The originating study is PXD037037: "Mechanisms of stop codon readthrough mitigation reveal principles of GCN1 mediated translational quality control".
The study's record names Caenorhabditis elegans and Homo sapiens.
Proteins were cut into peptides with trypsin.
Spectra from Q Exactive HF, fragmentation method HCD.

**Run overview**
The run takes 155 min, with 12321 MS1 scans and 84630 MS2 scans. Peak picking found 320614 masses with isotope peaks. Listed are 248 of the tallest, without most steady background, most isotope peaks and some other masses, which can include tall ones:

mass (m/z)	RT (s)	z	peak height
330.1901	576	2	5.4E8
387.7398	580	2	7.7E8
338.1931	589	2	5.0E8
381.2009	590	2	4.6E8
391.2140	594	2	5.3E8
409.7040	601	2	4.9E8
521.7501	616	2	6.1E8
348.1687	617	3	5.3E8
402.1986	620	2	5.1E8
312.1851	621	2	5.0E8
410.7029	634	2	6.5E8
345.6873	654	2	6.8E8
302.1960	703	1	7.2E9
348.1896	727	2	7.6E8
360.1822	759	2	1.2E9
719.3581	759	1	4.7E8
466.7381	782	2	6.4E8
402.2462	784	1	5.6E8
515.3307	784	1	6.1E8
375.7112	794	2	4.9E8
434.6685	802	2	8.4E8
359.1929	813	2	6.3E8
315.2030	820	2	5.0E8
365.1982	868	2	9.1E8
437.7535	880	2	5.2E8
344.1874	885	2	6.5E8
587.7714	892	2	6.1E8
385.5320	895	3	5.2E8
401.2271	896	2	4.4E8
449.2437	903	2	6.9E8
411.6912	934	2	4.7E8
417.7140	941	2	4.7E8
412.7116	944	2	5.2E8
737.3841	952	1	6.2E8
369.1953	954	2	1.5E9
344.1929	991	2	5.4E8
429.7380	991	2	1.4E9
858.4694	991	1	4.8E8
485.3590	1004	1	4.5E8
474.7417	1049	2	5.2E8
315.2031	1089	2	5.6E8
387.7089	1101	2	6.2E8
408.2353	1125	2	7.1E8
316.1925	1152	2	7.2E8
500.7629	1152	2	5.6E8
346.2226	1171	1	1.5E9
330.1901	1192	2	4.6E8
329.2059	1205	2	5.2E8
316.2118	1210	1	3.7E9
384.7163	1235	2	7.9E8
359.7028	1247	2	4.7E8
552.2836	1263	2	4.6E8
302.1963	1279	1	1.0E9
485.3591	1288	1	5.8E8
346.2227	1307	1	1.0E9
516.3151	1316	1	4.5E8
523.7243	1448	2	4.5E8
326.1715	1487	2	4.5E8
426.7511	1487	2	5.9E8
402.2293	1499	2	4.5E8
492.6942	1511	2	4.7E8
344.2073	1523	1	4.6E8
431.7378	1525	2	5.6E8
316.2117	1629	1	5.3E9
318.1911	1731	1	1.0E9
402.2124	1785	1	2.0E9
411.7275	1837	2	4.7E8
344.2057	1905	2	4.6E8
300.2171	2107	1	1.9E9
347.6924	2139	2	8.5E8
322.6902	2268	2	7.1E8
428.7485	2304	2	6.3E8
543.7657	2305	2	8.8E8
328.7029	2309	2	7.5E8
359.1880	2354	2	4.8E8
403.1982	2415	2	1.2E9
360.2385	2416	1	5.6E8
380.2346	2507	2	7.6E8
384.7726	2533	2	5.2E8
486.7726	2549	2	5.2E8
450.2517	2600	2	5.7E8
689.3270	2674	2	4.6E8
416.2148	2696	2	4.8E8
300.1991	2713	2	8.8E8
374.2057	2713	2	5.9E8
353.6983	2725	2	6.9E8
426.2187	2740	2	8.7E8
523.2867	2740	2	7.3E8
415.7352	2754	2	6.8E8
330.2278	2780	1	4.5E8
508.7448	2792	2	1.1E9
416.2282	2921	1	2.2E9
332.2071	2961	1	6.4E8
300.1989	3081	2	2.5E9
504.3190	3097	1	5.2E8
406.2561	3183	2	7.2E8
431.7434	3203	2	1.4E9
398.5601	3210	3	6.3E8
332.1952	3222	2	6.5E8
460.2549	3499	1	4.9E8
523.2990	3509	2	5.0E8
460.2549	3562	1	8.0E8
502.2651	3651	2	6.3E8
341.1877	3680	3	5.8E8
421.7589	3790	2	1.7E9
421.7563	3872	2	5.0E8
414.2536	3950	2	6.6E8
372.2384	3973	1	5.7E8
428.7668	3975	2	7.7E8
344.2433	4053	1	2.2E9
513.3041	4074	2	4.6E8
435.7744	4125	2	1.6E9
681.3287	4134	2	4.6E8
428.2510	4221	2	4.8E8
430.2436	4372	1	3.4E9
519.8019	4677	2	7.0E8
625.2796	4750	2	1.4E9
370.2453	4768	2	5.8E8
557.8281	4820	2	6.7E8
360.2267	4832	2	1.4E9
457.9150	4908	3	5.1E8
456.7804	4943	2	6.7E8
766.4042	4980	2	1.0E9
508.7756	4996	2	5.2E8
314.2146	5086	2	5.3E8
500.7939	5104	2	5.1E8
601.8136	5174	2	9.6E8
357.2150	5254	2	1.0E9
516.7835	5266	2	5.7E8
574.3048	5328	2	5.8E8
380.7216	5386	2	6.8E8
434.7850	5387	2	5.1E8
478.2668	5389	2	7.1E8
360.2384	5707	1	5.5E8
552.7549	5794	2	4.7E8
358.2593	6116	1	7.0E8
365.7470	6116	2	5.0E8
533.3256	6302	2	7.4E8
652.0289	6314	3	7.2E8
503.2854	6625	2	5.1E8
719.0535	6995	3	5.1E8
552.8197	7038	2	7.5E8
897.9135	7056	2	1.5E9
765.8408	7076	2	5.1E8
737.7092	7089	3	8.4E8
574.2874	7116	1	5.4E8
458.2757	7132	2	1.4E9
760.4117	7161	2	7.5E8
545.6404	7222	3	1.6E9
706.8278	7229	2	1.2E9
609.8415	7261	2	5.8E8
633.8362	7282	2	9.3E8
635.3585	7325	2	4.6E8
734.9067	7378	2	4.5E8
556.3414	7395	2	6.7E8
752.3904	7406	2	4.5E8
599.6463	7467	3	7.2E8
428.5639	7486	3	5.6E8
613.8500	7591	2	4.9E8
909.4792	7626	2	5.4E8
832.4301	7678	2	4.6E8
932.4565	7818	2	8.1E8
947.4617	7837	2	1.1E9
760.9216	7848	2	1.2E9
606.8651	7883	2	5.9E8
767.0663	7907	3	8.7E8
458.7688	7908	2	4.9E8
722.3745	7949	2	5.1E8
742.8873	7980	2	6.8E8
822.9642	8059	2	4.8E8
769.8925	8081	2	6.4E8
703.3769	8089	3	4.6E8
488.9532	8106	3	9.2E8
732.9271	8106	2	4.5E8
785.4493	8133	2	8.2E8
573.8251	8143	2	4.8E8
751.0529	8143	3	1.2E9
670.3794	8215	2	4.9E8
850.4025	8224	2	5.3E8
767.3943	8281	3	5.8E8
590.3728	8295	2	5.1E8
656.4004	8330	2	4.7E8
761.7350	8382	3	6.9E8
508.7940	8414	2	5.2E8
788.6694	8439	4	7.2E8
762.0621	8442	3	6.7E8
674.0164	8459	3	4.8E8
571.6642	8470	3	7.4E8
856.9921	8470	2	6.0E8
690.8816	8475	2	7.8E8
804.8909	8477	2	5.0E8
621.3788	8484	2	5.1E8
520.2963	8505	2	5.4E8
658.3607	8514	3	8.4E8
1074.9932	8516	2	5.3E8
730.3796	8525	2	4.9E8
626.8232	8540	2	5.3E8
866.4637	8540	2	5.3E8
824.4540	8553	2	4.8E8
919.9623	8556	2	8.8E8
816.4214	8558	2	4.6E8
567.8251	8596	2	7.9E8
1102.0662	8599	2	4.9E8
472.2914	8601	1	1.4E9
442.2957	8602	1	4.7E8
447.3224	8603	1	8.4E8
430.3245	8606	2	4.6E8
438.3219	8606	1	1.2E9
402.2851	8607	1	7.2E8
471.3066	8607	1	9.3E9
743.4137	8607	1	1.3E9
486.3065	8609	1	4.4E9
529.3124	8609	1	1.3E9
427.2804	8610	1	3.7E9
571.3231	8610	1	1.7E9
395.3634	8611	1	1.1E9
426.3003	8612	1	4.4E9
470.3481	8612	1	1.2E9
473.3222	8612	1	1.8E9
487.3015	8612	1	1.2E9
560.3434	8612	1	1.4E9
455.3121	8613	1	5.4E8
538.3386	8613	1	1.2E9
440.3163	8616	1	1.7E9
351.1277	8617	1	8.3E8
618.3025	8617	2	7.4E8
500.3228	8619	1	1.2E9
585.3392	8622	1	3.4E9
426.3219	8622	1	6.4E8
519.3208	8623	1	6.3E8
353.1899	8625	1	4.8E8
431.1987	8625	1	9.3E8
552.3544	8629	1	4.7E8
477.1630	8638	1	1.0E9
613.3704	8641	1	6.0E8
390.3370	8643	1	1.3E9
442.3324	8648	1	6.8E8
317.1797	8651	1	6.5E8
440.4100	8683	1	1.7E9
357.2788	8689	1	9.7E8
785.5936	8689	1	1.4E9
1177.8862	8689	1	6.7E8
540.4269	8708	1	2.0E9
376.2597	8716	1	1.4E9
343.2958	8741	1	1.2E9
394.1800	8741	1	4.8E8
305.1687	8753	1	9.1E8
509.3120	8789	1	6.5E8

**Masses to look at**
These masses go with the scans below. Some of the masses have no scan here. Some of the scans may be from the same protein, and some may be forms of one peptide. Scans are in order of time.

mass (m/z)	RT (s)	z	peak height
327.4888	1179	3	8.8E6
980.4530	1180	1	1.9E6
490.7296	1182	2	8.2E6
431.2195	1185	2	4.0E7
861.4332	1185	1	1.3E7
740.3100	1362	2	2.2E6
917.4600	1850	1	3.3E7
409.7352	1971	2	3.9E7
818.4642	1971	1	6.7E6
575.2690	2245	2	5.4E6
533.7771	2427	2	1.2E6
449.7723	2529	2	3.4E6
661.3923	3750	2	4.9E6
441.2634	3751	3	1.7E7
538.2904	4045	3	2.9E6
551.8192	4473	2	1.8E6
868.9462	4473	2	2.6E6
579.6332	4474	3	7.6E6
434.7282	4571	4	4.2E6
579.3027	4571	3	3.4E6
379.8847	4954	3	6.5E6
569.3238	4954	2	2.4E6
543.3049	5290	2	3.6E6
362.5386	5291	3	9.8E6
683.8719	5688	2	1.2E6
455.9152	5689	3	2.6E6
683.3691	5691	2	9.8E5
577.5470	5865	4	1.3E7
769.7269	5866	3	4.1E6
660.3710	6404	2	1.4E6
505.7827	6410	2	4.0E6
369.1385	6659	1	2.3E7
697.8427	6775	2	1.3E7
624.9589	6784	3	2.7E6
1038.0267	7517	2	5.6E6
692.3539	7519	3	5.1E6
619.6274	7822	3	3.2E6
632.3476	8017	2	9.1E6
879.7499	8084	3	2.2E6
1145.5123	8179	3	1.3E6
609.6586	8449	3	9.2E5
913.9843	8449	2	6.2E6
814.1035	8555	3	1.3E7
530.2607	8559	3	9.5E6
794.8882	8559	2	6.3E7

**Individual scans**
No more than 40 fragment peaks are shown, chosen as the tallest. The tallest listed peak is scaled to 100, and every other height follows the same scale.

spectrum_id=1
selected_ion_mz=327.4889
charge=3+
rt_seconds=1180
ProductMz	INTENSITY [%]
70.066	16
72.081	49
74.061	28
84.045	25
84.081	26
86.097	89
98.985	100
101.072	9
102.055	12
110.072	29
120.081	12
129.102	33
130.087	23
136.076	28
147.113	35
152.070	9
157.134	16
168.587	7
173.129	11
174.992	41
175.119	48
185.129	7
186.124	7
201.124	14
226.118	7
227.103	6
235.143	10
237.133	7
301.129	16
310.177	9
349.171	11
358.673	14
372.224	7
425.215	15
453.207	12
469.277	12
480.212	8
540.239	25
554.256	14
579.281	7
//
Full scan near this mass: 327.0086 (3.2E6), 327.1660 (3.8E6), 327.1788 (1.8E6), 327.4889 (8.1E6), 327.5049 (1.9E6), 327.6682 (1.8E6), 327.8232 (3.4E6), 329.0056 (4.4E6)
Top hit: TYHVMSDK (secure)
Peak labels: 72.081: immonium V, 147.113: y1, 129.102: y1-H2O, 110.072: immonium H, 136.076: immonium Y, 74.061: y1 2+, 84.081: immonium K-NH3, 130.087: y1-NH3, 358.673: y6 2+, 349.171: y3, 480.212: y4, 579.281: y5

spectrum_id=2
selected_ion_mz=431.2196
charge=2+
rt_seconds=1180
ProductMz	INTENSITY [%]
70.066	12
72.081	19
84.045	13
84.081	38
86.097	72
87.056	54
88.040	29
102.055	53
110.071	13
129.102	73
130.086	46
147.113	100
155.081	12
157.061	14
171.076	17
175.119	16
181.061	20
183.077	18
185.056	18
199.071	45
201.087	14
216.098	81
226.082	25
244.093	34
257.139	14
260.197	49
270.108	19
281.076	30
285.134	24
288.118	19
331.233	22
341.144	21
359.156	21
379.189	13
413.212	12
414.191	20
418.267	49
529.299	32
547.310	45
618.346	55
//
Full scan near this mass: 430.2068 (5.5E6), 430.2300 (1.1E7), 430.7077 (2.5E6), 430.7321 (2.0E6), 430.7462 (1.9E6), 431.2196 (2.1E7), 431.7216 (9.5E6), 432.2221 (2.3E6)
Top hit: NEAESALK (secure)
Peak labels: 147.113: y1, 216.098: a2, 129.102: y1-H2O, 86.097: immonium L/I, 618.346: y6, 87.056: a1, 102.055: immonium E, 260.197: y2, 418.267: y4, 130.086: y1-NH3, 547.310: y5, 84.081: immonium K-NH3, 244.093: b2, 529.299: y5-H2O, 226.082: b2-H2O, 331.233: y3, 359.156: int AESA, 270.108: int AES-H2O, 288.118: int AES, 183.077: int EA-H2O, 201.087: int EA, 84.045: immonium E-H2O

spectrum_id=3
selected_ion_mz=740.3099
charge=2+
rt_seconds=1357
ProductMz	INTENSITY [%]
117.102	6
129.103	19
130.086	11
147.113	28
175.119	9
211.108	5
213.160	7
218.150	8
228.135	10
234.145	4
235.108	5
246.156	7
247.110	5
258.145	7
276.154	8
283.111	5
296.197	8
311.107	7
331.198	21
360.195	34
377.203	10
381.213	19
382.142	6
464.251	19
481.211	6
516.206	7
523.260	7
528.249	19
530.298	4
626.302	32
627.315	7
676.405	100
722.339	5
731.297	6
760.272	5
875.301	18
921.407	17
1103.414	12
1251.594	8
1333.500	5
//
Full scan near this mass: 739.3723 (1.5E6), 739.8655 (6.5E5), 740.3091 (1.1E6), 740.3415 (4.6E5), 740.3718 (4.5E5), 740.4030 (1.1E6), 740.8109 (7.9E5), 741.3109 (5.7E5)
Top hit: RDEDEDDLDTEK (secure)
Peak labels: 147.113: y1, 129.103: y1-H2O, 875.301: b7, 1103.414: b9, 130.086: y1-NH3, 377.203: y3, 276.154: y2, 258.145: y2-H2O, 516.206: b4, 731.297: precursor-H2O 2+, 760.272: b6, 1333.500: b11

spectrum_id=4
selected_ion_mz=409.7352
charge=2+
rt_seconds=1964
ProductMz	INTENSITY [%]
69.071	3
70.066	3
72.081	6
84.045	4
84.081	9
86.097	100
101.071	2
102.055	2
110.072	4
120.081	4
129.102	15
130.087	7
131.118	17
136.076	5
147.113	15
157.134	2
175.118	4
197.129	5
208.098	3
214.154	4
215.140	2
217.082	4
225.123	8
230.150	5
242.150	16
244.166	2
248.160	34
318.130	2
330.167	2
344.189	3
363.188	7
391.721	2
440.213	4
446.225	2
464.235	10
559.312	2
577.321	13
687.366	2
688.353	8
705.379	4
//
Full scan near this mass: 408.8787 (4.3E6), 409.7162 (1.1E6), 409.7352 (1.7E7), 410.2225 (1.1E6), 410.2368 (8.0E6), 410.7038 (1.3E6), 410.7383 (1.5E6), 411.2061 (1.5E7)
Top hit: IQITDTK (secure)
Peak labels: 86.097: immonium L/I, 248.160: y2, 242.150: b2, 129.102: y1-H2O, 147.113: y1, 577.321: y5, 464.235: y4, 84.081: immonium K-NH3, 688.353: y6-NH3, 225.123: b2-NH3, 363.188: y3, 130.087: y1-NH3, 230.150: y2-H2O, 197.129: int IT-H2O, 217.082: int TD, 214.154: a2, 84.045: immonium Q-NH3, 705.379: y6, 344.189: y6-H2O 2+, 687.366: y6-H2O, 330.167: int ITD, 559.312: y5-H2O, 101.071: immonium Q, 318.130: int TDT, 215.140: int IT, 446.225: y4-H2O

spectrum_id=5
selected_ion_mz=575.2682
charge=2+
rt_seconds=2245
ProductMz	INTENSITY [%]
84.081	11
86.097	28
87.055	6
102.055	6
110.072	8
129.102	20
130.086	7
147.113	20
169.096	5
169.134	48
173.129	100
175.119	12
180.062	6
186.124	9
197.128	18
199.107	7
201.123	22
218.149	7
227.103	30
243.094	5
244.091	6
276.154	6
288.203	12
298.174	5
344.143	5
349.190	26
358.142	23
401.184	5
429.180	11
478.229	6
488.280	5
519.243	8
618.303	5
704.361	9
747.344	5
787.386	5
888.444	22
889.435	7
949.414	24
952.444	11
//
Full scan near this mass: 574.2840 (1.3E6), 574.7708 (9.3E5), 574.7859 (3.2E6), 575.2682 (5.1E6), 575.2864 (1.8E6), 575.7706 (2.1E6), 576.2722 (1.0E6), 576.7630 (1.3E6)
Top hit: SISDEVNEEK (secure)
Peak labels: 173.129: a2, 86.097: immonium L/I, 949.414: y8, 201.123: b2, 147.113: y1, 129.102: y1-H2O, 84.081: immonium K-NH3, 519.243: y4, 130.086: y1-NH3, 102.055: immonium E, 87.055: immonium N, 276.154: y2, 618.303: y5, 344.143: int DEV, 747.344: y6

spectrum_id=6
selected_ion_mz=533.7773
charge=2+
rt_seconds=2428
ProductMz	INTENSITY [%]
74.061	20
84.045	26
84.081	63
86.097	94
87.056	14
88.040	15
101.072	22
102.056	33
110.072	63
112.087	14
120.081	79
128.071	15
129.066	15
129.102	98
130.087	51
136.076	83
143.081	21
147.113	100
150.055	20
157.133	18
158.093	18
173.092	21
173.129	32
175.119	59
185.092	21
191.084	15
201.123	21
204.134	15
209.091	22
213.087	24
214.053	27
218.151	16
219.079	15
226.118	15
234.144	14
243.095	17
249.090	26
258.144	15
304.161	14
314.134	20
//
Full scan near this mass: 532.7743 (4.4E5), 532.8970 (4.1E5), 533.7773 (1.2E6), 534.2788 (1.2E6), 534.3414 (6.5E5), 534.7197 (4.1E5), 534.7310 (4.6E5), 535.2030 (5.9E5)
Top hit: TM[+15.9949]VVTVDASK (probable)
Peak labels: 147.113: y1, 129.102: y1-H2O, 84.081: immonium K-NH3, 130.087: y1-NH3, 249.090: b2, 185.092: b2-CH4SO, 74.061: a1, 88.040: immonium D, 234.144: y2

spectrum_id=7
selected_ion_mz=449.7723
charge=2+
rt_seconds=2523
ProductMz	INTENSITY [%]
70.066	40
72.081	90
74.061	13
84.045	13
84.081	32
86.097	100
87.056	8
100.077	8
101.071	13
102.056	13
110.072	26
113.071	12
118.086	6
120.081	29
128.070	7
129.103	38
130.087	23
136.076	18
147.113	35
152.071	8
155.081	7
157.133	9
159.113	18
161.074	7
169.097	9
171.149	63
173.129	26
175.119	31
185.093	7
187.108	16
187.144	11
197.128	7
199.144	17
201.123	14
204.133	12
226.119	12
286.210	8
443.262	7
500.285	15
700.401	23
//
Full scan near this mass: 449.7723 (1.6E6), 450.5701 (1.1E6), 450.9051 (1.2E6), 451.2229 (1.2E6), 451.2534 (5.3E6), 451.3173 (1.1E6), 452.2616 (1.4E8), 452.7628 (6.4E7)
Top hit: VVSLGPQAK (secure)
Peak labels: 86.097: immonium L/I, 72.081: immonium V, 171.149: a2, 70.066: immonium P, 129.103: y1-H2O, 147.113: y1, 84.081: immonium K-NH3, 130.087: y1-NH3, 700.401: y7, 159.113: int VS-CO, 199.144: b2, 187.108: int VS, 500.285: y5, 201.123: y2-NH3, 84.045: immonium Q-NH3, 101.071: immonium Q, 226.119: int PQ, 169.097: int VS-H2O, 443.262: y4, 155.081: int GP

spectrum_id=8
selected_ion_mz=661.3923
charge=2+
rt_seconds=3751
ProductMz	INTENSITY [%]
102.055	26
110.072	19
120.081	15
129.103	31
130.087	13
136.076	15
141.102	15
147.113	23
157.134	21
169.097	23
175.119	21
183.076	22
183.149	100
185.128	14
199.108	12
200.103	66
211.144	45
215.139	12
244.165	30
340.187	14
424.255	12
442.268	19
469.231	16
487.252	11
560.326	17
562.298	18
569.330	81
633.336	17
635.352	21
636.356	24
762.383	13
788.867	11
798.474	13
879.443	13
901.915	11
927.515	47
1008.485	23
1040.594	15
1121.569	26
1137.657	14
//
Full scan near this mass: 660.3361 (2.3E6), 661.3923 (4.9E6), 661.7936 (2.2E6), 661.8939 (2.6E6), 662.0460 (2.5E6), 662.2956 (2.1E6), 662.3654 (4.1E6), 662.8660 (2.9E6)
Top hit: LAPIEEVKPTPK (secure)
Peak labels: 569.330: y10 2+, 927.515: y8, 129.103: y1-H2O, 244.165: y2, 102.055: immonium E, 147.113: y1, 157.134: a2, 442.268: y4, 560.326: y10-H2O 2+, 469.231: int PIEE, 1040.594: y9, 340.187: int PIE, 185.128: b2, 1137.657: y10, 130.087: y1-NH3, 798.474: y7, 424.255: y4-H2O

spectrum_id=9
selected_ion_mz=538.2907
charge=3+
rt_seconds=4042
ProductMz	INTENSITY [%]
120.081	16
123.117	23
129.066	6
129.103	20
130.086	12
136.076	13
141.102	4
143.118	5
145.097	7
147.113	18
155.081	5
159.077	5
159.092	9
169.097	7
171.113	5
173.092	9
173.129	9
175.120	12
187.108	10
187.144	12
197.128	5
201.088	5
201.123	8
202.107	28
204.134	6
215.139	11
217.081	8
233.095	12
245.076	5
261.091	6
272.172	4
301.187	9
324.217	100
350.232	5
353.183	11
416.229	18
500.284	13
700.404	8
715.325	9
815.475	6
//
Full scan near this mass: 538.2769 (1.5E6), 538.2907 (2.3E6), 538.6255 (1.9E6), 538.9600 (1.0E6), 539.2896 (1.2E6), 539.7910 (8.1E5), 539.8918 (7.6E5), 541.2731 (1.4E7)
Top hit: AK[+58.0055]EEQAVVSLGPQAK (outside chance)
Peak labels: 129.103: y1-H2O, 147.113: y1, 500.284: y5, 130.086: y1-NH3, 715.325: b6, 700.404: y7, 201.123: y2-NH3

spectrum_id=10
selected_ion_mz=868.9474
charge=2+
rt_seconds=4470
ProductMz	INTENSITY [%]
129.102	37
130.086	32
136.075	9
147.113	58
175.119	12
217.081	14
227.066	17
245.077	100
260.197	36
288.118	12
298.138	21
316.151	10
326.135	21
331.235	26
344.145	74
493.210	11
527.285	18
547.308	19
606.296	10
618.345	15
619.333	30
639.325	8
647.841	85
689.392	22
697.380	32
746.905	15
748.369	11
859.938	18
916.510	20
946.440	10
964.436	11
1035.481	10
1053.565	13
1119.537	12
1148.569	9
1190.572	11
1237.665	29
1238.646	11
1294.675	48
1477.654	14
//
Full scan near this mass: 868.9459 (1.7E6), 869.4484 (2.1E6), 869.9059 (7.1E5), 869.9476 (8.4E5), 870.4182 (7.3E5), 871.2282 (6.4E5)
Top hit: EDVVGPSHNIAASEALK (secure)
Peak labels: 245.077: b2, 647.841: y13 2+, 344.145: b3, 147.113: y1, 1294.675: y13, 129.102: y1-H2O, 260.197: y2, 697.380: y14 2+, 130.086: y1-NH3, 619.333: y12 2+, 1237.665: y12, 331.235: y3, 689.392: y7, 326.135: b3-H2O, 916.510: y9, 547.308: y5, 859.938: precursor-H2O 2+, 527.285: y10 2+, 227.066: b2-H2O, 746.905: y15 2+, 618.345: y6, 217.081: a2, 1053.565: y10, 1119.537: b11, 288.118: int ASE, 1190.572: b12, 316.151: a3, 639.325: y13-NH3 2+

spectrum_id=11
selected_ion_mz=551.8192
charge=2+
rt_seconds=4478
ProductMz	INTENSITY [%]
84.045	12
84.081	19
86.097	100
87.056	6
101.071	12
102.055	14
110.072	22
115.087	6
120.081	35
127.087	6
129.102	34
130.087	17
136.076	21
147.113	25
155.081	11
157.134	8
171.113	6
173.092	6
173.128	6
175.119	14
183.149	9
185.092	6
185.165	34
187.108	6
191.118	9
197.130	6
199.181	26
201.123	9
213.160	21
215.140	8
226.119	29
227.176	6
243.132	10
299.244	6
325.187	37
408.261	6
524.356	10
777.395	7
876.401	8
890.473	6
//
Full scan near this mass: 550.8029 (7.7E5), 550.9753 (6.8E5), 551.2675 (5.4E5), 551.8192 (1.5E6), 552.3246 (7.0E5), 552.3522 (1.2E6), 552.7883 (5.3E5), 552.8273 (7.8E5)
Top hit: VLLGM[+15.9949]IQANK (probable)
Peak labels: 86.097: immonium L/I, 185.165: a2, 129.102: y1-H2O, 147.113: y1, 213.160: b2, 84.081: immonium K-NH3, 130.087: y1-NH3, 101.071: immonium Q, 84.045: immonium Q-NH3, 777.395: y7, 890.473: y8, 87.056: immonium N

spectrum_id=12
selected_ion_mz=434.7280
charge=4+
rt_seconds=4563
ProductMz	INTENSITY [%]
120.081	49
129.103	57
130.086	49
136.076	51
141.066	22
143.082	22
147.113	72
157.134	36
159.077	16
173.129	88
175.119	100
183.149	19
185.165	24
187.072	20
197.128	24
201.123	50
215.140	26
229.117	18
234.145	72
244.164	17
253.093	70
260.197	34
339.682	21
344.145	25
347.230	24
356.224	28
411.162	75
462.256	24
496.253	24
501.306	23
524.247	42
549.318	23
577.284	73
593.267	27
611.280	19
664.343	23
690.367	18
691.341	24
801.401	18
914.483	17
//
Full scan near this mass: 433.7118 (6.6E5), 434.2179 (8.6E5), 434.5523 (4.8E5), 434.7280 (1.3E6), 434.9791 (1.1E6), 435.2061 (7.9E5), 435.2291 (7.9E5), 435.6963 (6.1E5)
Top hit: AAIVSNHELHDFVQR (secure)
Peak labels: 175.119: y1, 120.081: immonium F, 691.341: y11 2+, 549.318: y4, 664.343: y5, 143.082: b2, 801.401: y6, 914.483: y7
Probable second peptide in the scan: HDTGLSLDDISK (3+, m/z 434.22): 147.113: y1, 234.145: y2, 253.093: b2, 347.230: y3, 411.162: b4, 462.256: y4, 524.247: b5, 577.284: y5, 611.280: b6, 690.367: y6

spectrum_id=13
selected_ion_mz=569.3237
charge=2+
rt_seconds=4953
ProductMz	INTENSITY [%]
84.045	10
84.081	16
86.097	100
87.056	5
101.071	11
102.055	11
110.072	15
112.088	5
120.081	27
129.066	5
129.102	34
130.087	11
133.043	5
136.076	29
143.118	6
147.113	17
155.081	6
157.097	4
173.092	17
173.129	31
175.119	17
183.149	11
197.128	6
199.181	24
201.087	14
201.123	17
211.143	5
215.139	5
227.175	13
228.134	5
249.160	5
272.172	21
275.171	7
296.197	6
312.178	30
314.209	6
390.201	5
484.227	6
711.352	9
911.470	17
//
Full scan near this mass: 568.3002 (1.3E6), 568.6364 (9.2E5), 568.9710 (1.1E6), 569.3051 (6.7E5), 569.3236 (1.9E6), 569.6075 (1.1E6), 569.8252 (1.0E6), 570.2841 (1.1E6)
Top hit: ILSLNIGDHR (secure)
Peak labels: 86.097: immonium L/I, 173.129: int LS-CO, 312.178: y2, 199.181: a2, 911.470: y8, 175.119: y1, 201.123: int LS, 110.072: immonium H, 227.175: b2, 711.352: y6, 296.197: b3-H2O, 484.227: y4, 314.209: b3, 228.134: int LN, 87.056: immonium N, 112.088: immonium R-NH3

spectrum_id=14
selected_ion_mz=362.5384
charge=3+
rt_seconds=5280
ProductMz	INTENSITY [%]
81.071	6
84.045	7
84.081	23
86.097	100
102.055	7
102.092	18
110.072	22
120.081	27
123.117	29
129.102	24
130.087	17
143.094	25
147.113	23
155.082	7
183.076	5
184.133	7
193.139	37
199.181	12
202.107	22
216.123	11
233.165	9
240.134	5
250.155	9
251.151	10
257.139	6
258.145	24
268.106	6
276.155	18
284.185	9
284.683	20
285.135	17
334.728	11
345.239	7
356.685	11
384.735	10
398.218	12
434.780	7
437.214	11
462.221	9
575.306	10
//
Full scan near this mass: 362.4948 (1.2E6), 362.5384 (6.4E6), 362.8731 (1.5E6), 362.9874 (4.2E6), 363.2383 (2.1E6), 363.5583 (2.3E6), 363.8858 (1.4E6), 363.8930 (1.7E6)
Top hit: LLFHLADEK (secure)
Peak labels: 86.097: immonium L/I, 120.081: immonium F, 258.145: y2-H2O, 129.102: y1-H2O, 84.081: immonium K-NH3, 147.113: y1, 110.072: immonium H, 276.155: y2, 285.135: int FH, 130.087: y1-NH3, 199.181: a2, 398.218: int LFH, 356.685: y6 2+, 437.214: int HLAD, 251.151: int HL, 575.306: y5, 462.221: y4, 102.055: immonium E, 84.045: immonium E-H2O, 257.139: int FH-CO

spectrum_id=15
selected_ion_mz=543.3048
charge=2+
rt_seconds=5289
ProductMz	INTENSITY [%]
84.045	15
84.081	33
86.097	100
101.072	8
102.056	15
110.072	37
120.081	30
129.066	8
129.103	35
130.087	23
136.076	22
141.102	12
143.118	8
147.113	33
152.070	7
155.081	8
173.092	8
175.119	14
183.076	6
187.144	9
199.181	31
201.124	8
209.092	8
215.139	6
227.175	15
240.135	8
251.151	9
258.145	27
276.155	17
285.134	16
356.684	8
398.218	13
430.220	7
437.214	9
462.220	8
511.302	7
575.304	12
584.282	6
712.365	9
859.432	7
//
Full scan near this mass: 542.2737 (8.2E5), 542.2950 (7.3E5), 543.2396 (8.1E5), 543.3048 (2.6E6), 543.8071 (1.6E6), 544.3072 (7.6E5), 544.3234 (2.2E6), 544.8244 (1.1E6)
The same neutral mass as scan 14, at another charge and at about the same time. The peaks in common include scan 14's y1, y2, y4, y5 and y6 2+.
Top hit: LLFHLADEK (secure)
Peak labels: 86.097: immonium L/I, 110.072: immonium H, 129.103: y1-H2O, 147.113: y1, 84.081: immonium K-NH3, 199.181: a2, 120.081: immonium F, 258.145: y2-H2O, 130.087: y1-NH3, 276.155: y2, 285.134: int FH, 227.175: b2, 84.045: immonium E-H2O, 102.056: immonium E, 398.218: int LFH, 575.304: y5, 437.214: int HLAD, 712.365: y6, 251.151: int HL, 356.684: y6 2+, 462.220: y4, 430.220: y7 2+, 511.302: b4, 859.432: y7

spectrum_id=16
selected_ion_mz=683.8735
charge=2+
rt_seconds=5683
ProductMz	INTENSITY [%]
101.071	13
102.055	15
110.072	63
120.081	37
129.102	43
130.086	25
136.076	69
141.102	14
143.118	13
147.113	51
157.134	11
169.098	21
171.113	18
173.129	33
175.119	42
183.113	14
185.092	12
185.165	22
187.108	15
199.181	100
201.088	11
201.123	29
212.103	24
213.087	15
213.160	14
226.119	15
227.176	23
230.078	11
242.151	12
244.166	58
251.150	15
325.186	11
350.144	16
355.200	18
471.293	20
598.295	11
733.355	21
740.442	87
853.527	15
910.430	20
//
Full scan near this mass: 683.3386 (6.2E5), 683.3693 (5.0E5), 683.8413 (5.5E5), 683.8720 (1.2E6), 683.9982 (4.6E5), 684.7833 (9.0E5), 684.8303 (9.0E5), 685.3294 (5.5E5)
Top hit: YPDHLPLLQNR selected as M+1 (uncertain)
Peak labels: 740.442: y6, 136.076: immonium Y, 110.072: immonium H, 175.119: y1, 350.144: int PDH, 853.527: y7, 101.071: immonium Q

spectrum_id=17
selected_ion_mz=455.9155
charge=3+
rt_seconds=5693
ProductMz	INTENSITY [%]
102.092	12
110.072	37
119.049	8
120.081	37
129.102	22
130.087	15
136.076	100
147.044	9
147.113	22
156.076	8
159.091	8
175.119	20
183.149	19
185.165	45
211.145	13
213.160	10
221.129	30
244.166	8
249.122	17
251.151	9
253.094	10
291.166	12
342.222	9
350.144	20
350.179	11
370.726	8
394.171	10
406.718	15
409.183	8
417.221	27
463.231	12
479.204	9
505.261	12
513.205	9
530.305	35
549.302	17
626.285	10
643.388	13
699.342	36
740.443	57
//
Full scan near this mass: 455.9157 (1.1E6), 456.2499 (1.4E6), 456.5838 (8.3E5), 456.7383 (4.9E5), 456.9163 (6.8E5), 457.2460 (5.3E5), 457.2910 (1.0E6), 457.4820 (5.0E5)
Top hit: YPDHLPLLQNR (secure)
Peak labels: 136.076: immonium Y, 740.443: y6, 110.072: immonium H, 530.305: y4, 417.221: y3, 350.144: int PDH, 175.119: y1, 183.149: int LP-CO, 643.388: y5, 211.145: int LP, 463.231: int PDHL, 253.094: int DH, 513.205: b4, 251.151: int HL, 370.726: y6 2+

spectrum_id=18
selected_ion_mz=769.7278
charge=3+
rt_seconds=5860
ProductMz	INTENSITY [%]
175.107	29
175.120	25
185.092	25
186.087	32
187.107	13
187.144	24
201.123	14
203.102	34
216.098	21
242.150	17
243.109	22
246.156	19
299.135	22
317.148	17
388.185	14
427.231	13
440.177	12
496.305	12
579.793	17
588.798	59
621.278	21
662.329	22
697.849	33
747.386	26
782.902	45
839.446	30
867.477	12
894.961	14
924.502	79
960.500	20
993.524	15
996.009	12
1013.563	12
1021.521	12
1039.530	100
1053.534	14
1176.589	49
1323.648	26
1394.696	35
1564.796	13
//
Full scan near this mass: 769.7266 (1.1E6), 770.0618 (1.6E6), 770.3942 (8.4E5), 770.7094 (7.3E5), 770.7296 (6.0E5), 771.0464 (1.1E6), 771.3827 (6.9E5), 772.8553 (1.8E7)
Top hit: TTNANQLAVAFHN[+0.9840]GGSNIHIAR (secure)
Peak labels: 1039.530: y10, 924.502: y9, 588.798: y11 2+, 1176.589: y11, 782.902: y15 2+, 1394.696: y13, 203.102: b2, 697.849: y13 2+, 186.087: int NA, 839.446: y16 2+, 175.107: a2, 747.386: y14 2+, 1323.648: y12, 185.092: b2-H2O, 175.120: y1, 299.135: b3-H2O, 662.329: y12 2+, 243.109: int NQ, 216.098: int TN, 960.500: y18 2+, 246.156: y2, 317.148: b3, 242.150: int QL, 579.793: y11-H2O 2+, 388.185: b4, 894.961: y17-NH3 2+, 427.231: int ANQL, 1564.796: y15, 867.477: y8, 1021.521: y10-H2O, 496.305: y4, 996.009: y19 2+

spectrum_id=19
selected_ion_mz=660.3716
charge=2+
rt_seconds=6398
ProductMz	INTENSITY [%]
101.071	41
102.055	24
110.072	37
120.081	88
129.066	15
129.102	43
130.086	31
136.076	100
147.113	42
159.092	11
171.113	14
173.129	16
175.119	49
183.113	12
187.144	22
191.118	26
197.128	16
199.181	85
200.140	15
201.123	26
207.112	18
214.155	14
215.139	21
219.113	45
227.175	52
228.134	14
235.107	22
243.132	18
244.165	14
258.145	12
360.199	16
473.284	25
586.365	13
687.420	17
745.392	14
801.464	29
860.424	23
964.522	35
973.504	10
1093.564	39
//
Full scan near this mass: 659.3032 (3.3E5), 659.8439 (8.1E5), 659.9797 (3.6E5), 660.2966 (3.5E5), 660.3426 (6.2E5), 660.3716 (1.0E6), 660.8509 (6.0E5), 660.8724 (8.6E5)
Top hit: ILEYNTIINAR (secure)
Peak labels: 136.076: immonium Y, 199.181: a2, 227.175: b2, 175.119: y1, 1093.564: y9, 964.522: y8, 801.464: y7, 473.284: y4, 102.055: immonium E, 687.420: y6, 360.199: y3, 586.365: y5

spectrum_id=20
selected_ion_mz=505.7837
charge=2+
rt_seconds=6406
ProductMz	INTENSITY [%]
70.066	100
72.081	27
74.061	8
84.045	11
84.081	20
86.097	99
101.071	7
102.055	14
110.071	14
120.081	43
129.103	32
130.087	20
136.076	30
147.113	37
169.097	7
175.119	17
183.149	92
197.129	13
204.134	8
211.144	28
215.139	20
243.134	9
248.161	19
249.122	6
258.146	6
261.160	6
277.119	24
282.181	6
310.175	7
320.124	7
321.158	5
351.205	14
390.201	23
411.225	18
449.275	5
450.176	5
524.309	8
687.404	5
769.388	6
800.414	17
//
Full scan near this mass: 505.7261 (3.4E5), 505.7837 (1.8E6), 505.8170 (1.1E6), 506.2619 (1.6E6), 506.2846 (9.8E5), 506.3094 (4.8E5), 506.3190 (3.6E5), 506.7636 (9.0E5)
Top hit: PIFELYTK (secure)
Peak labels: 70.066: immonium P, 86.097: immonium L/I, 183.149: a2, 120.081: immonium F, 147.113: y1, 129.103: y1-H2O, 136.076: immonium Y, 211.144: b2, 277.119: int FE, 390.201: int IFE, 215.139: int EL-CO, 84.081: immonium K-NH3, 130.087: y1-NH3, 248.161: y2, 411.225: y3, 800.414: y6, 102.055: immonium E, 84.045: immonium E-H2O, 243.134: int EL, 74.061: immonium T, 524.309: y4, 249.122: int FE-CO, 261.160: int IF

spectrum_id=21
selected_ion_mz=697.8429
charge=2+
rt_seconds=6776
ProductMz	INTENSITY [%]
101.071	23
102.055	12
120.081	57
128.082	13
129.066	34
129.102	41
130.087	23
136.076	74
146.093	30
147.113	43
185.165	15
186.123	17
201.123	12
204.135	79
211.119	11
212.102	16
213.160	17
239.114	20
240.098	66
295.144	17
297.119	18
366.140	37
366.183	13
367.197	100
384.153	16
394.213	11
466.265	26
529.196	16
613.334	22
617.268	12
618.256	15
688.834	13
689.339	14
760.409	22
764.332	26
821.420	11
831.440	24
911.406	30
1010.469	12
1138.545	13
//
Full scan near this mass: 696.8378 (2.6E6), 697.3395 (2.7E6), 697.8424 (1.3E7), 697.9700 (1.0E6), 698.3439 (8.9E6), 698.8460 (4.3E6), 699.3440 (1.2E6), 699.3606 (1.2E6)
Top hit: QQGSYAFFVYGK (secure)
Peak labels: 367.197: y3, 204.135: y2, 136.076: immonium Y, 240.098: b2-NH3, 120.081: immonium F, 147.113: y1, 129.102: y1-H2O, 911.406: b8-H2O, 764.332: b7-H2O, 466.265: y4, 831.440: y7, 130.087: y1-NH3, 101.071: a1, 760.409: y6, 613.334: y5, 239.114: b2-H2O, 297.119: b3-NH3, 186.123: y2-H2O, 295.144: int FF, 384.153: b4-NH3, 618.256: b6-NH3, 689.339: precursor-H2O 2+ 13C, 1138.545: y10, 366.183: int AFF, 688.834: precursor-H2O 2+, 617.268: b6-H2O, 1010.469: b9-H2O, 394.213: int FFV

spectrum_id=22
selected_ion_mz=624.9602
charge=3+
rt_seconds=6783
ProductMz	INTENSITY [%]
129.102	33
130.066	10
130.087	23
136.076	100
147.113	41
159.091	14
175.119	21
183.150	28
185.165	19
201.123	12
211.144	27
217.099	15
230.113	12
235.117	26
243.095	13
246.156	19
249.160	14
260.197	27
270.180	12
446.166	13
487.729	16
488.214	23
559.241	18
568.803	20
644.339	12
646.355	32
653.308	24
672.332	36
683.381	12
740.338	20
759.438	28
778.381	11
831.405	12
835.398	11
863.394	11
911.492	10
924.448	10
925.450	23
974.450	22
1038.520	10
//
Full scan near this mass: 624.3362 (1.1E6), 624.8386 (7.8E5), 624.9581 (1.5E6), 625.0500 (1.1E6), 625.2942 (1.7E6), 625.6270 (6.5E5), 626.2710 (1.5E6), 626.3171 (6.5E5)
Top hit: FDDERFGM[+15.9949]EQWGVLK (uncertain)
Peak labels: 147.113: y1, 129.102: y1-H2O, 260.197: y2, 130.087: y1-NH3, 159.091: immonium W, 831.405: y14-CH4SO 2+, 863.394: y14 2+

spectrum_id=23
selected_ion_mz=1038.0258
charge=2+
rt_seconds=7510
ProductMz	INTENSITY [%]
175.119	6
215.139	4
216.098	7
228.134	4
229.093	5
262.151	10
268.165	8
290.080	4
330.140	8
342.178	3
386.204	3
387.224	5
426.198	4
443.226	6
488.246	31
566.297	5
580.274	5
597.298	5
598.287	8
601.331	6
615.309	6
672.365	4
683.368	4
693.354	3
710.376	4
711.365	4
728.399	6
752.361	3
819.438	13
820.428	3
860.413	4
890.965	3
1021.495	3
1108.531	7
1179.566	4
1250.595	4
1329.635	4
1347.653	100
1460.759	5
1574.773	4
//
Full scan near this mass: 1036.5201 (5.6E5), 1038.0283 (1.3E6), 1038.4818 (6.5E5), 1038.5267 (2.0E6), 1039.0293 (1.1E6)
Top hit: ATITNNIPAASSDFALPESR (secure)
Peak labels: 1347.653: y13, 488.246: y4, 819.438: y7, 262.151: y2, 598.287: b6-NH3, 330.140: int TNN, 268.165: b3-H2O, 216.098: int TN, 1108.531: y10, 728.399: b7, 443.226: int ITNN, 615.309: b6, 175.119: y1, 601.331: y5, 387.224: b4, 229.093: int NN, 597.298: b6-H2O, 711.365: b7-NH3, 1574.773: y15, 1179.566: y11, 1329.635: y13-H2O, 228.134: int NI, 672.365: y6, 215.139: int TI, 710.376: b7-H2O, 1250.595: y12, 1021.495: y9, 342.178: int NNI

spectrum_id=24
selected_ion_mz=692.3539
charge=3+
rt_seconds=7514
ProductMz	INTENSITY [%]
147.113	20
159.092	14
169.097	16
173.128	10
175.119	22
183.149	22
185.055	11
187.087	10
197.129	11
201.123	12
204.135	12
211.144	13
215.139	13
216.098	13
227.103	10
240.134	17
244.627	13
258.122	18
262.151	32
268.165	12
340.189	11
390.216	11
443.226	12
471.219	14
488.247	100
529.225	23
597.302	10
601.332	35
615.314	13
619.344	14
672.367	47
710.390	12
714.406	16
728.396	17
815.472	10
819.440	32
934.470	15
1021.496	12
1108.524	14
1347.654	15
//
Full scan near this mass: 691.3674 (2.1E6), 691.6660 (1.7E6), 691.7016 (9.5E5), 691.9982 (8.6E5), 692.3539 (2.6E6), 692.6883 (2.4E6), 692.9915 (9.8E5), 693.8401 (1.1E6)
The same neutral mass as scan 23, in a different charge state and at about the same time. Shared peaks include scan 23's y2, y4, y5, y6, y7, y9, y10 and y13.
Top hit: ATITNNIPAASSDFALPESR (secure)
Peak labels: 488.247: y4, 672.367: y6, 601.332: y5, 262.151: y2, 819.440: y7, 529.225: int PAASSD, 175.119: y1, 183.149: int IP-CO, 728.396: b7, 240.134: int PAA, 169.097: int PA, 1347.654: y13, 934.470: y8, 471.219: y4-NH3, 1108.524: y10, 216.098: int TN, 244.627: y4 2+, 215.139: int TI, 211.144: int IP, 615.314: b6, 1021.496: y9, 443.226: int ITNN, 710.390: b7-H2O, 268.165: b3-H2O, 340.189: int LPE, 197.129: int TI-H2O, 597.302: b6-H2O, 227.103: int PE

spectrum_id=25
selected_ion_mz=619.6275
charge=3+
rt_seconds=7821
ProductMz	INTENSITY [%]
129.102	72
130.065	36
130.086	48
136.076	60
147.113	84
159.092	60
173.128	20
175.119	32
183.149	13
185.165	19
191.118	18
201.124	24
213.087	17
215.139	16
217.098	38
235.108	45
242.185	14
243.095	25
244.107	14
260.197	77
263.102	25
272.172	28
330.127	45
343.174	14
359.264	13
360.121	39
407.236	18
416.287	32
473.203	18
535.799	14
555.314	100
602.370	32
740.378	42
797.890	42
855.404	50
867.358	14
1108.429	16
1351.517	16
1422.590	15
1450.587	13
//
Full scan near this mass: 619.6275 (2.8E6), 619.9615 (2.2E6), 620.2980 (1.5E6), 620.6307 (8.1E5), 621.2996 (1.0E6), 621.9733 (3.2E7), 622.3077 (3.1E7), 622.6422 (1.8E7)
Top hit: FDDERFGMEQWGVLK (secure)
Peak labels: 147.113: y1, 260.197: y2, 129.102: y1-H2O, 159.092: immonium W, 855.404: y14 2+, 130.086: y1-NH3, 235.108: a2, 740.378: y12 2+, 797.890: y13 2+, 360.121: b3-H2O, 416.287: y4, 602.370: y5, 263.102: b2, 867.358: b7, 244.107: int WG, 242.185: y2-H2O, 343.174: int WGV, 359.264: y3

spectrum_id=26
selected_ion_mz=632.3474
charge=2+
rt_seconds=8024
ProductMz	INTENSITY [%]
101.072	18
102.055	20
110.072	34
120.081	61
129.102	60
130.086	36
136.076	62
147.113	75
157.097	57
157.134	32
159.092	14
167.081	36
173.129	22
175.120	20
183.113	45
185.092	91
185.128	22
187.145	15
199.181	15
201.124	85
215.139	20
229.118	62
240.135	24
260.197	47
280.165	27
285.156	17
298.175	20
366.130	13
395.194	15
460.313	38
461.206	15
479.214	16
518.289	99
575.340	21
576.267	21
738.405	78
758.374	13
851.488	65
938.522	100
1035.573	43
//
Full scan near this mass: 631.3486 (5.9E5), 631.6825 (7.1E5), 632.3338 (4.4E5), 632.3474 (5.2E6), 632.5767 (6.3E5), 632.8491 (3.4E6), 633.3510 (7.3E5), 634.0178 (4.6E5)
Top hit: LDPSIYDSILK (secure)
Peak labels: 938.522: y8, 518.289: y9 2+, 185.092: int PS, 201.124: a2, 738.405: y6, 147.113: y1, 851.488: y7, 229.118: b2, 136.076: immonium Y, 129.102: y1-H2O, 157.097: int PS-CO, 260.197: y2, 1035.573: y9, 460.313: y4, 167.081: int PS-H2O, 130.086: y1-NH3, 575.340: y5, 576.267: int PSIYD, 298.175: a3, 479.214: int SIYD, 395.194: b4-H2O, 366.130: int YDS

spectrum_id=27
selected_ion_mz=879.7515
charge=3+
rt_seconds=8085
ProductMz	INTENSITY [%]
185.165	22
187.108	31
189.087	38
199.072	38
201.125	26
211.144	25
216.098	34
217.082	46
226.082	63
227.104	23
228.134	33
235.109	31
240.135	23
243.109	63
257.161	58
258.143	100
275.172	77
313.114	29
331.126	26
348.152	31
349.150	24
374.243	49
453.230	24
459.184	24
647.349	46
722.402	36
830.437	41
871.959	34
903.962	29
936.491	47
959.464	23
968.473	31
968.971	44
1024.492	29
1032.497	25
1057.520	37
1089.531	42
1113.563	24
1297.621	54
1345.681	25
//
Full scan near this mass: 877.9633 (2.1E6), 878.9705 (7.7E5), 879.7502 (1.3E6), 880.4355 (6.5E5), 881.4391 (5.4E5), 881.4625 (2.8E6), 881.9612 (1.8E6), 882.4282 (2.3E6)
Top hit: DTNQNQEM[+15.9949]TDAIRDLEVSWVQK selected as M+1 (secure)
Peak labels: 258.143: y2-NH3, 275.172: y2, 243.109: int NQ, 257.161: y2-H2O, 374.243: y3, 647.349: y5, 217.082: b2, 968.971: y16 2+ 13C, 1089.531: y18 2+, 830.437: y14 2+, 189.087: a2, 199.072: b2-H2O, 722.402: y12 2+, 216.098: int TN, 871.959: y15-CH4SO 2+, 228.134: int VQ, 187.108: int VS, 968.473: y16 2+, 903.962: y15 2+, 313.114: b3-H2O, 331.126: b3, 1032.497: y17 2+, 459.184: b4, 959.464: y16-H2O 2+

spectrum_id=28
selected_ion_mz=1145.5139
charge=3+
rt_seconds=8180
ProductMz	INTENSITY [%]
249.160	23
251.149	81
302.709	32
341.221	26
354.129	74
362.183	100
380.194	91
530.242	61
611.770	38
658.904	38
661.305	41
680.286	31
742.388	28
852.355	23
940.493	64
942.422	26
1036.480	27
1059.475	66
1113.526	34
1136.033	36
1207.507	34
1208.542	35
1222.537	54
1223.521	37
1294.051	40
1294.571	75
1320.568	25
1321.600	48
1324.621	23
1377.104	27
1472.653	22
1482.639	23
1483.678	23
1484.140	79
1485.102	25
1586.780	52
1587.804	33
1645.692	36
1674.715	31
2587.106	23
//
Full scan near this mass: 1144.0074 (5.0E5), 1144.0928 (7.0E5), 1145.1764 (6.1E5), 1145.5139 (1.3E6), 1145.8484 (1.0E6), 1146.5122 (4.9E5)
Top hit: HLEPPPASDDYVYSSTGDEYRGDSIVDLYGD selected as M+2 (probable)
Peak labels: 362.183: b3-H2O, 380.194: b3, 251.149: b2, 354.129: y3, 1059.475: b10, 530.242: b10 2+, 1222.537: b11, 1321.600: b12, 661.305: b12 2+, 1294.051: y23-NH3 2+, 611.770: b11 2+, 742.388: b7

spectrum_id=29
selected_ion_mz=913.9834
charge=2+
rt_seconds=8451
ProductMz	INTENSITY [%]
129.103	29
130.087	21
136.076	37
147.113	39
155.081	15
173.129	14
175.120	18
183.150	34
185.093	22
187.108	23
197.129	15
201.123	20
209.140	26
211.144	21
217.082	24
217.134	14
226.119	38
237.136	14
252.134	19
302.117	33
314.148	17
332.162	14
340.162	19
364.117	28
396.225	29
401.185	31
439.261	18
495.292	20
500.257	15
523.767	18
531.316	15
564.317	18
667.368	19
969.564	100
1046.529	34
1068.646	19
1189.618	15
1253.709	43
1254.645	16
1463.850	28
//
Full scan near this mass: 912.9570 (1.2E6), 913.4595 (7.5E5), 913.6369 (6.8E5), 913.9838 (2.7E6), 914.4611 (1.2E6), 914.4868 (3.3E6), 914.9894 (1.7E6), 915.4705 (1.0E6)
Top hit: SEM[+15.9949]PLGQVPVLEIDGVK (probable)
Peak labels: 969.564: y9, 1253.709: y12, 147.113: y1, 396.225: int PLGQ, 129.103: y1-H2O, 1463.850: y14, 364.117: b3, 217.082: b2, 130.087: y1-NH3, 495.292: int PLGQV, 667.368: int PVLEID, 1068.646: y10, 531.316: y5

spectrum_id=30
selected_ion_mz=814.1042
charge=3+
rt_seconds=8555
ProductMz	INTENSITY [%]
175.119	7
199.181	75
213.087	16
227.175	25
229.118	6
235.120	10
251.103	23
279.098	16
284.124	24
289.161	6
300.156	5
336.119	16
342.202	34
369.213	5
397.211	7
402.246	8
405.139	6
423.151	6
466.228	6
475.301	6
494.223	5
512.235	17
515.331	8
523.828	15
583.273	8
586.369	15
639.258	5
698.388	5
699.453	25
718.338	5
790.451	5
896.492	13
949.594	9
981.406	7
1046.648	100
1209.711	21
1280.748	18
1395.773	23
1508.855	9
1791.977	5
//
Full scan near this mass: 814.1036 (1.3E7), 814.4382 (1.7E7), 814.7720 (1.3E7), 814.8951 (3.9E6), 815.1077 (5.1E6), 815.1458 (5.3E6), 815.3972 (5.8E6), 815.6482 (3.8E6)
Top hit: LIDYGSPDALDAYPHILALINR (secure)
Peak labels: 1046.648: y9, 199.181: a2, 342.202: b3, 699.453: y6, 227.175: b2, 284.124: int PDA, 251.103: int DY-CO, 1395.773: y12, 1209.711: y10, 1280.748: y11, 512.235: int PDALD, 336.119: int DYG, 279.098: int DY, 213.087: int PD, 523.828: y9 2+, 586.369: y5, 896.492: y16 2+, 235.120: int PH, 949.594: y8, 1508.855: y13, 515.331: y4, 583.273: int PDALDA, 402.246: y3, 397.211: int PDAL, 175.119: y1, 475.301: y8 2+, 289.161: y2, 423.151: int DYGS, 229.118: int ID, 1791.977: y16, 300.156: int DAL, 698.388: y12 2+, 790.451: y14 2+

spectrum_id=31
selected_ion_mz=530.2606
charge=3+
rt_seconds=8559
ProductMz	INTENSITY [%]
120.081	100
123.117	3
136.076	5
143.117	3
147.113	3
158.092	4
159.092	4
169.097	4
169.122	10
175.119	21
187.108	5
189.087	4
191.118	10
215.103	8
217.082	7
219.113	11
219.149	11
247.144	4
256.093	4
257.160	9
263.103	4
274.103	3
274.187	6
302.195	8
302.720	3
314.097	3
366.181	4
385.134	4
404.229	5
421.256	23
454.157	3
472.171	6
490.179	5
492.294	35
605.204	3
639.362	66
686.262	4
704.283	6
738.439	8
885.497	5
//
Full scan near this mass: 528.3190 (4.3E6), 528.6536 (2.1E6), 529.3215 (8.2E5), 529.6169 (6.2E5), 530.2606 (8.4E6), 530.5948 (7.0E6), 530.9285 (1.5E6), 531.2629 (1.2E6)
Top hit: VDSEGTDFVFAFVR (secure)
Peak labels: 120.081: immonium F, 639.362: y5, 492.294: y4, 421.256: y3, 175.119: y1, 219.113: int FA, 219.149: int FV-CO, 191.118: int FA-CO, 257.160: y2-NH3, 215.103: b2, 217.082: int SE, 274.187: y2, 404.229: y3-NH3, 187.108: a2, 885.497: y7, 158.092: y1-NH3, 247.144: int FV, 366.181: int FAF, 189.087: int SE-CO, 686.262: b7-H2O, 256.093: int SEG-H2O, 263.103: int DF, 274.103: int SEG

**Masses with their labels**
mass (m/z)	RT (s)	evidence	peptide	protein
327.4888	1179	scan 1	TYHVMSDK	C12D12.1
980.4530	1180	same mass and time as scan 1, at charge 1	TYHVMSDK	C12D12.1
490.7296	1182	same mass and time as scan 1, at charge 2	TYHVMSDK	C12D12.1
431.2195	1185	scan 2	NEAESALK	fgt-1 (or a close relative)
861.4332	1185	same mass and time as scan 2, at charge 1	NEAESALK	fgt-1 (or a close relative)
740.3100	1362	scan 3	RDEDEDDLDTEK	rbpl-1
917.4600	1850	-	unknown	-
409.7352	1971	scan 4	IQITDTK	C12D12.1
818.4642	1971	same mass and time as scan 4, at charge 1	IQITDTK	C12D12.1
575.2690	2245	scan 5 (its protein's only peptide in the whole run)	SISDEVNEEK	mrpl-21 (rests on one peptide)
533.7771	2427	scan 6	TM[+15.9949]VVTVDASK	tpp-2
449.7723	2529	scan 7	VVSLGPQAK	rps-14
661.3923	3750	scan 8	LAPIEEVKPTPK	ruvb-1
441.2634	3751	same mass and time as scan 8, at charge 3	LAPIEEVKPTPK	ruvb-1
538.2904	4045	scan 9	AK[+58.0055]EEQAVVSLGPQAK (only a guess)	rps-14, if the peptide is right
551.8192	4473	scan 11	VLLGM[+15.9949]IQANK	gst-36
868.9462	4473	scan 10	EDVVGPSHNIAASEALK	tpp-2
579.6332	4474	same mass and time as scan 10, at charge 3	EDVVGPSHNIAASEALK	tpp-2
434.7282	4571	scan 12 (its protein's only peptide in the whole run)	AAIVSNHELHDFVQR	efl-1 (rests on one peptide)
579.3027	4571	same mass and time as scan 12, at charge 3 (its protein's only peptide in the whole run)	AAIVSNHELHDFVQR	efl-1 (rests on one peptide)
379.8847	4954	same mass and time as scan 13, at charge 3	ILSLNIGDHR	tpp-2
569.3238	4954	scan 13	ILSLNIGDHR	tpp-2
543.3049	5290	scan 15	LLFHLADEK	gst-36
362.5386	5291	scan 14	LLFHLADEK	gst-36
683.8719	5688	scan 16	YPDHLPLLQNR selected as M+1 (only a guess)	tpp-2, if the peptide is right
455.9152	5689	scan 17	YPDHLPLLQNR	tpp-2
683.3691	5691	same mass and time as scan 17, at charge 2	YPDHLPLLQNR	tpp-2
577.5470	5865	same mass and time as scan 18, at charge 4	TTNANQLAVAFHN[+0.9840]GGSNIHIAR	C12D12.1
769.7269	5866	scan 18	TTNANQLAVAFHN[+0.9840]GGSNIHIAR	C12D12.1
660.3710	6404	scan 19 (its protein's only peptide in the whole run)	ILEYNTIINAR	tlk-1 (rests on one peptide)
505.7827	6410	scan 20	PIFELYTK	tpp-2
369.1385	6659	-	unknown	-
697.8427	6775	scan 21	QQGSYAFFVYGK	C12D12.1
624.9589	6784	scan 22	FDDERFGM[+15.9949]EQWGVLK (uncertain)	gst-36, if the peptide is right
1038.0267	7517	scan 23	ATITNNIPAASSDFALPESR	srpa-72
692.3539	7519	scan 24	ATITNNIPAASSDFALPESR	srpa-72
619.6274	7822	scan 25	FDDERFGMEQWGVLK	gst-36
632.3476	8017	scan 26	LDPSIYDSILK	ruvb-1
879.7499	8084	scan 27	DTNQNQEM[+15.9949]TDAIRDLEVSWVQK selected as M+1	tpp-2
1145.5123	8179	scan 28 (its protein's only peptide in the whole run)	HLEPPPASDDYVYSSTGDEYRGDSIVDLYGD selected as M+2	efl-1 (rests on one peptide)
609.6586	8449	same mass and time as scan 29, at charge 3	SEM[+15.9949]PLGQVPVLEIDGVK	gst-36
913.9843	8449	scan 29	SEM[+15.9949]PLGQVPVLEIDGVK	gst-36
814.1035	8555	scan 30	LIDYGSPDALDAYPHILALINR	gst-36
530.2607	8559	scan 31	VDSEGTDFVFAFVR	C12D12.1
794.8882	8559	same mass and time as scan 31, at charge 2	VDSEGTDFVFAFVR	C12D12.1

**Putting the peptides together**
- Scans 1, 4, 18, 21 and 31: 5 peptides of IgGFc_binding domain-containing protein (C12D12.1, H2KYQ3). These scans cover residues 20-33, 214-221, 315-336, 394-400 and 429-440 of its 825 residues.
- Scans 6, 10, 13, 17, 20 and 27: 6 peptides of Tripeptidyl-peptidase 2 (tpp-2, Q09541). These scans cover residues 165-172, 184-200, 341-350, 653-662, 1071-1092 and 1110-1120 of its 1374 residues. Scan 16 may belong here too.
- Scans 8 and 26: 2 peptides of RuvB-like 1 (ruvb-1, O17607). These scans cover residues 17-28 and 190-200 of its 476 residues.
- Scans 11, 14, 15, 25, 29 and 30: 5 peptides of Probable glutathione S-transferase gst-36 (gst-36, Q09607). These scans cover residues 20-60, 110-119 and 170-191 of its 210 residues. Scan 22 may belong here too.
- Scans 12 and 28: 2 peptides of E2F/DP family winged-helix DNA-binding domain-containing protein (efl-1, G5EF11). These scans cover residues 250-264 and 312-342 of its 342 residues.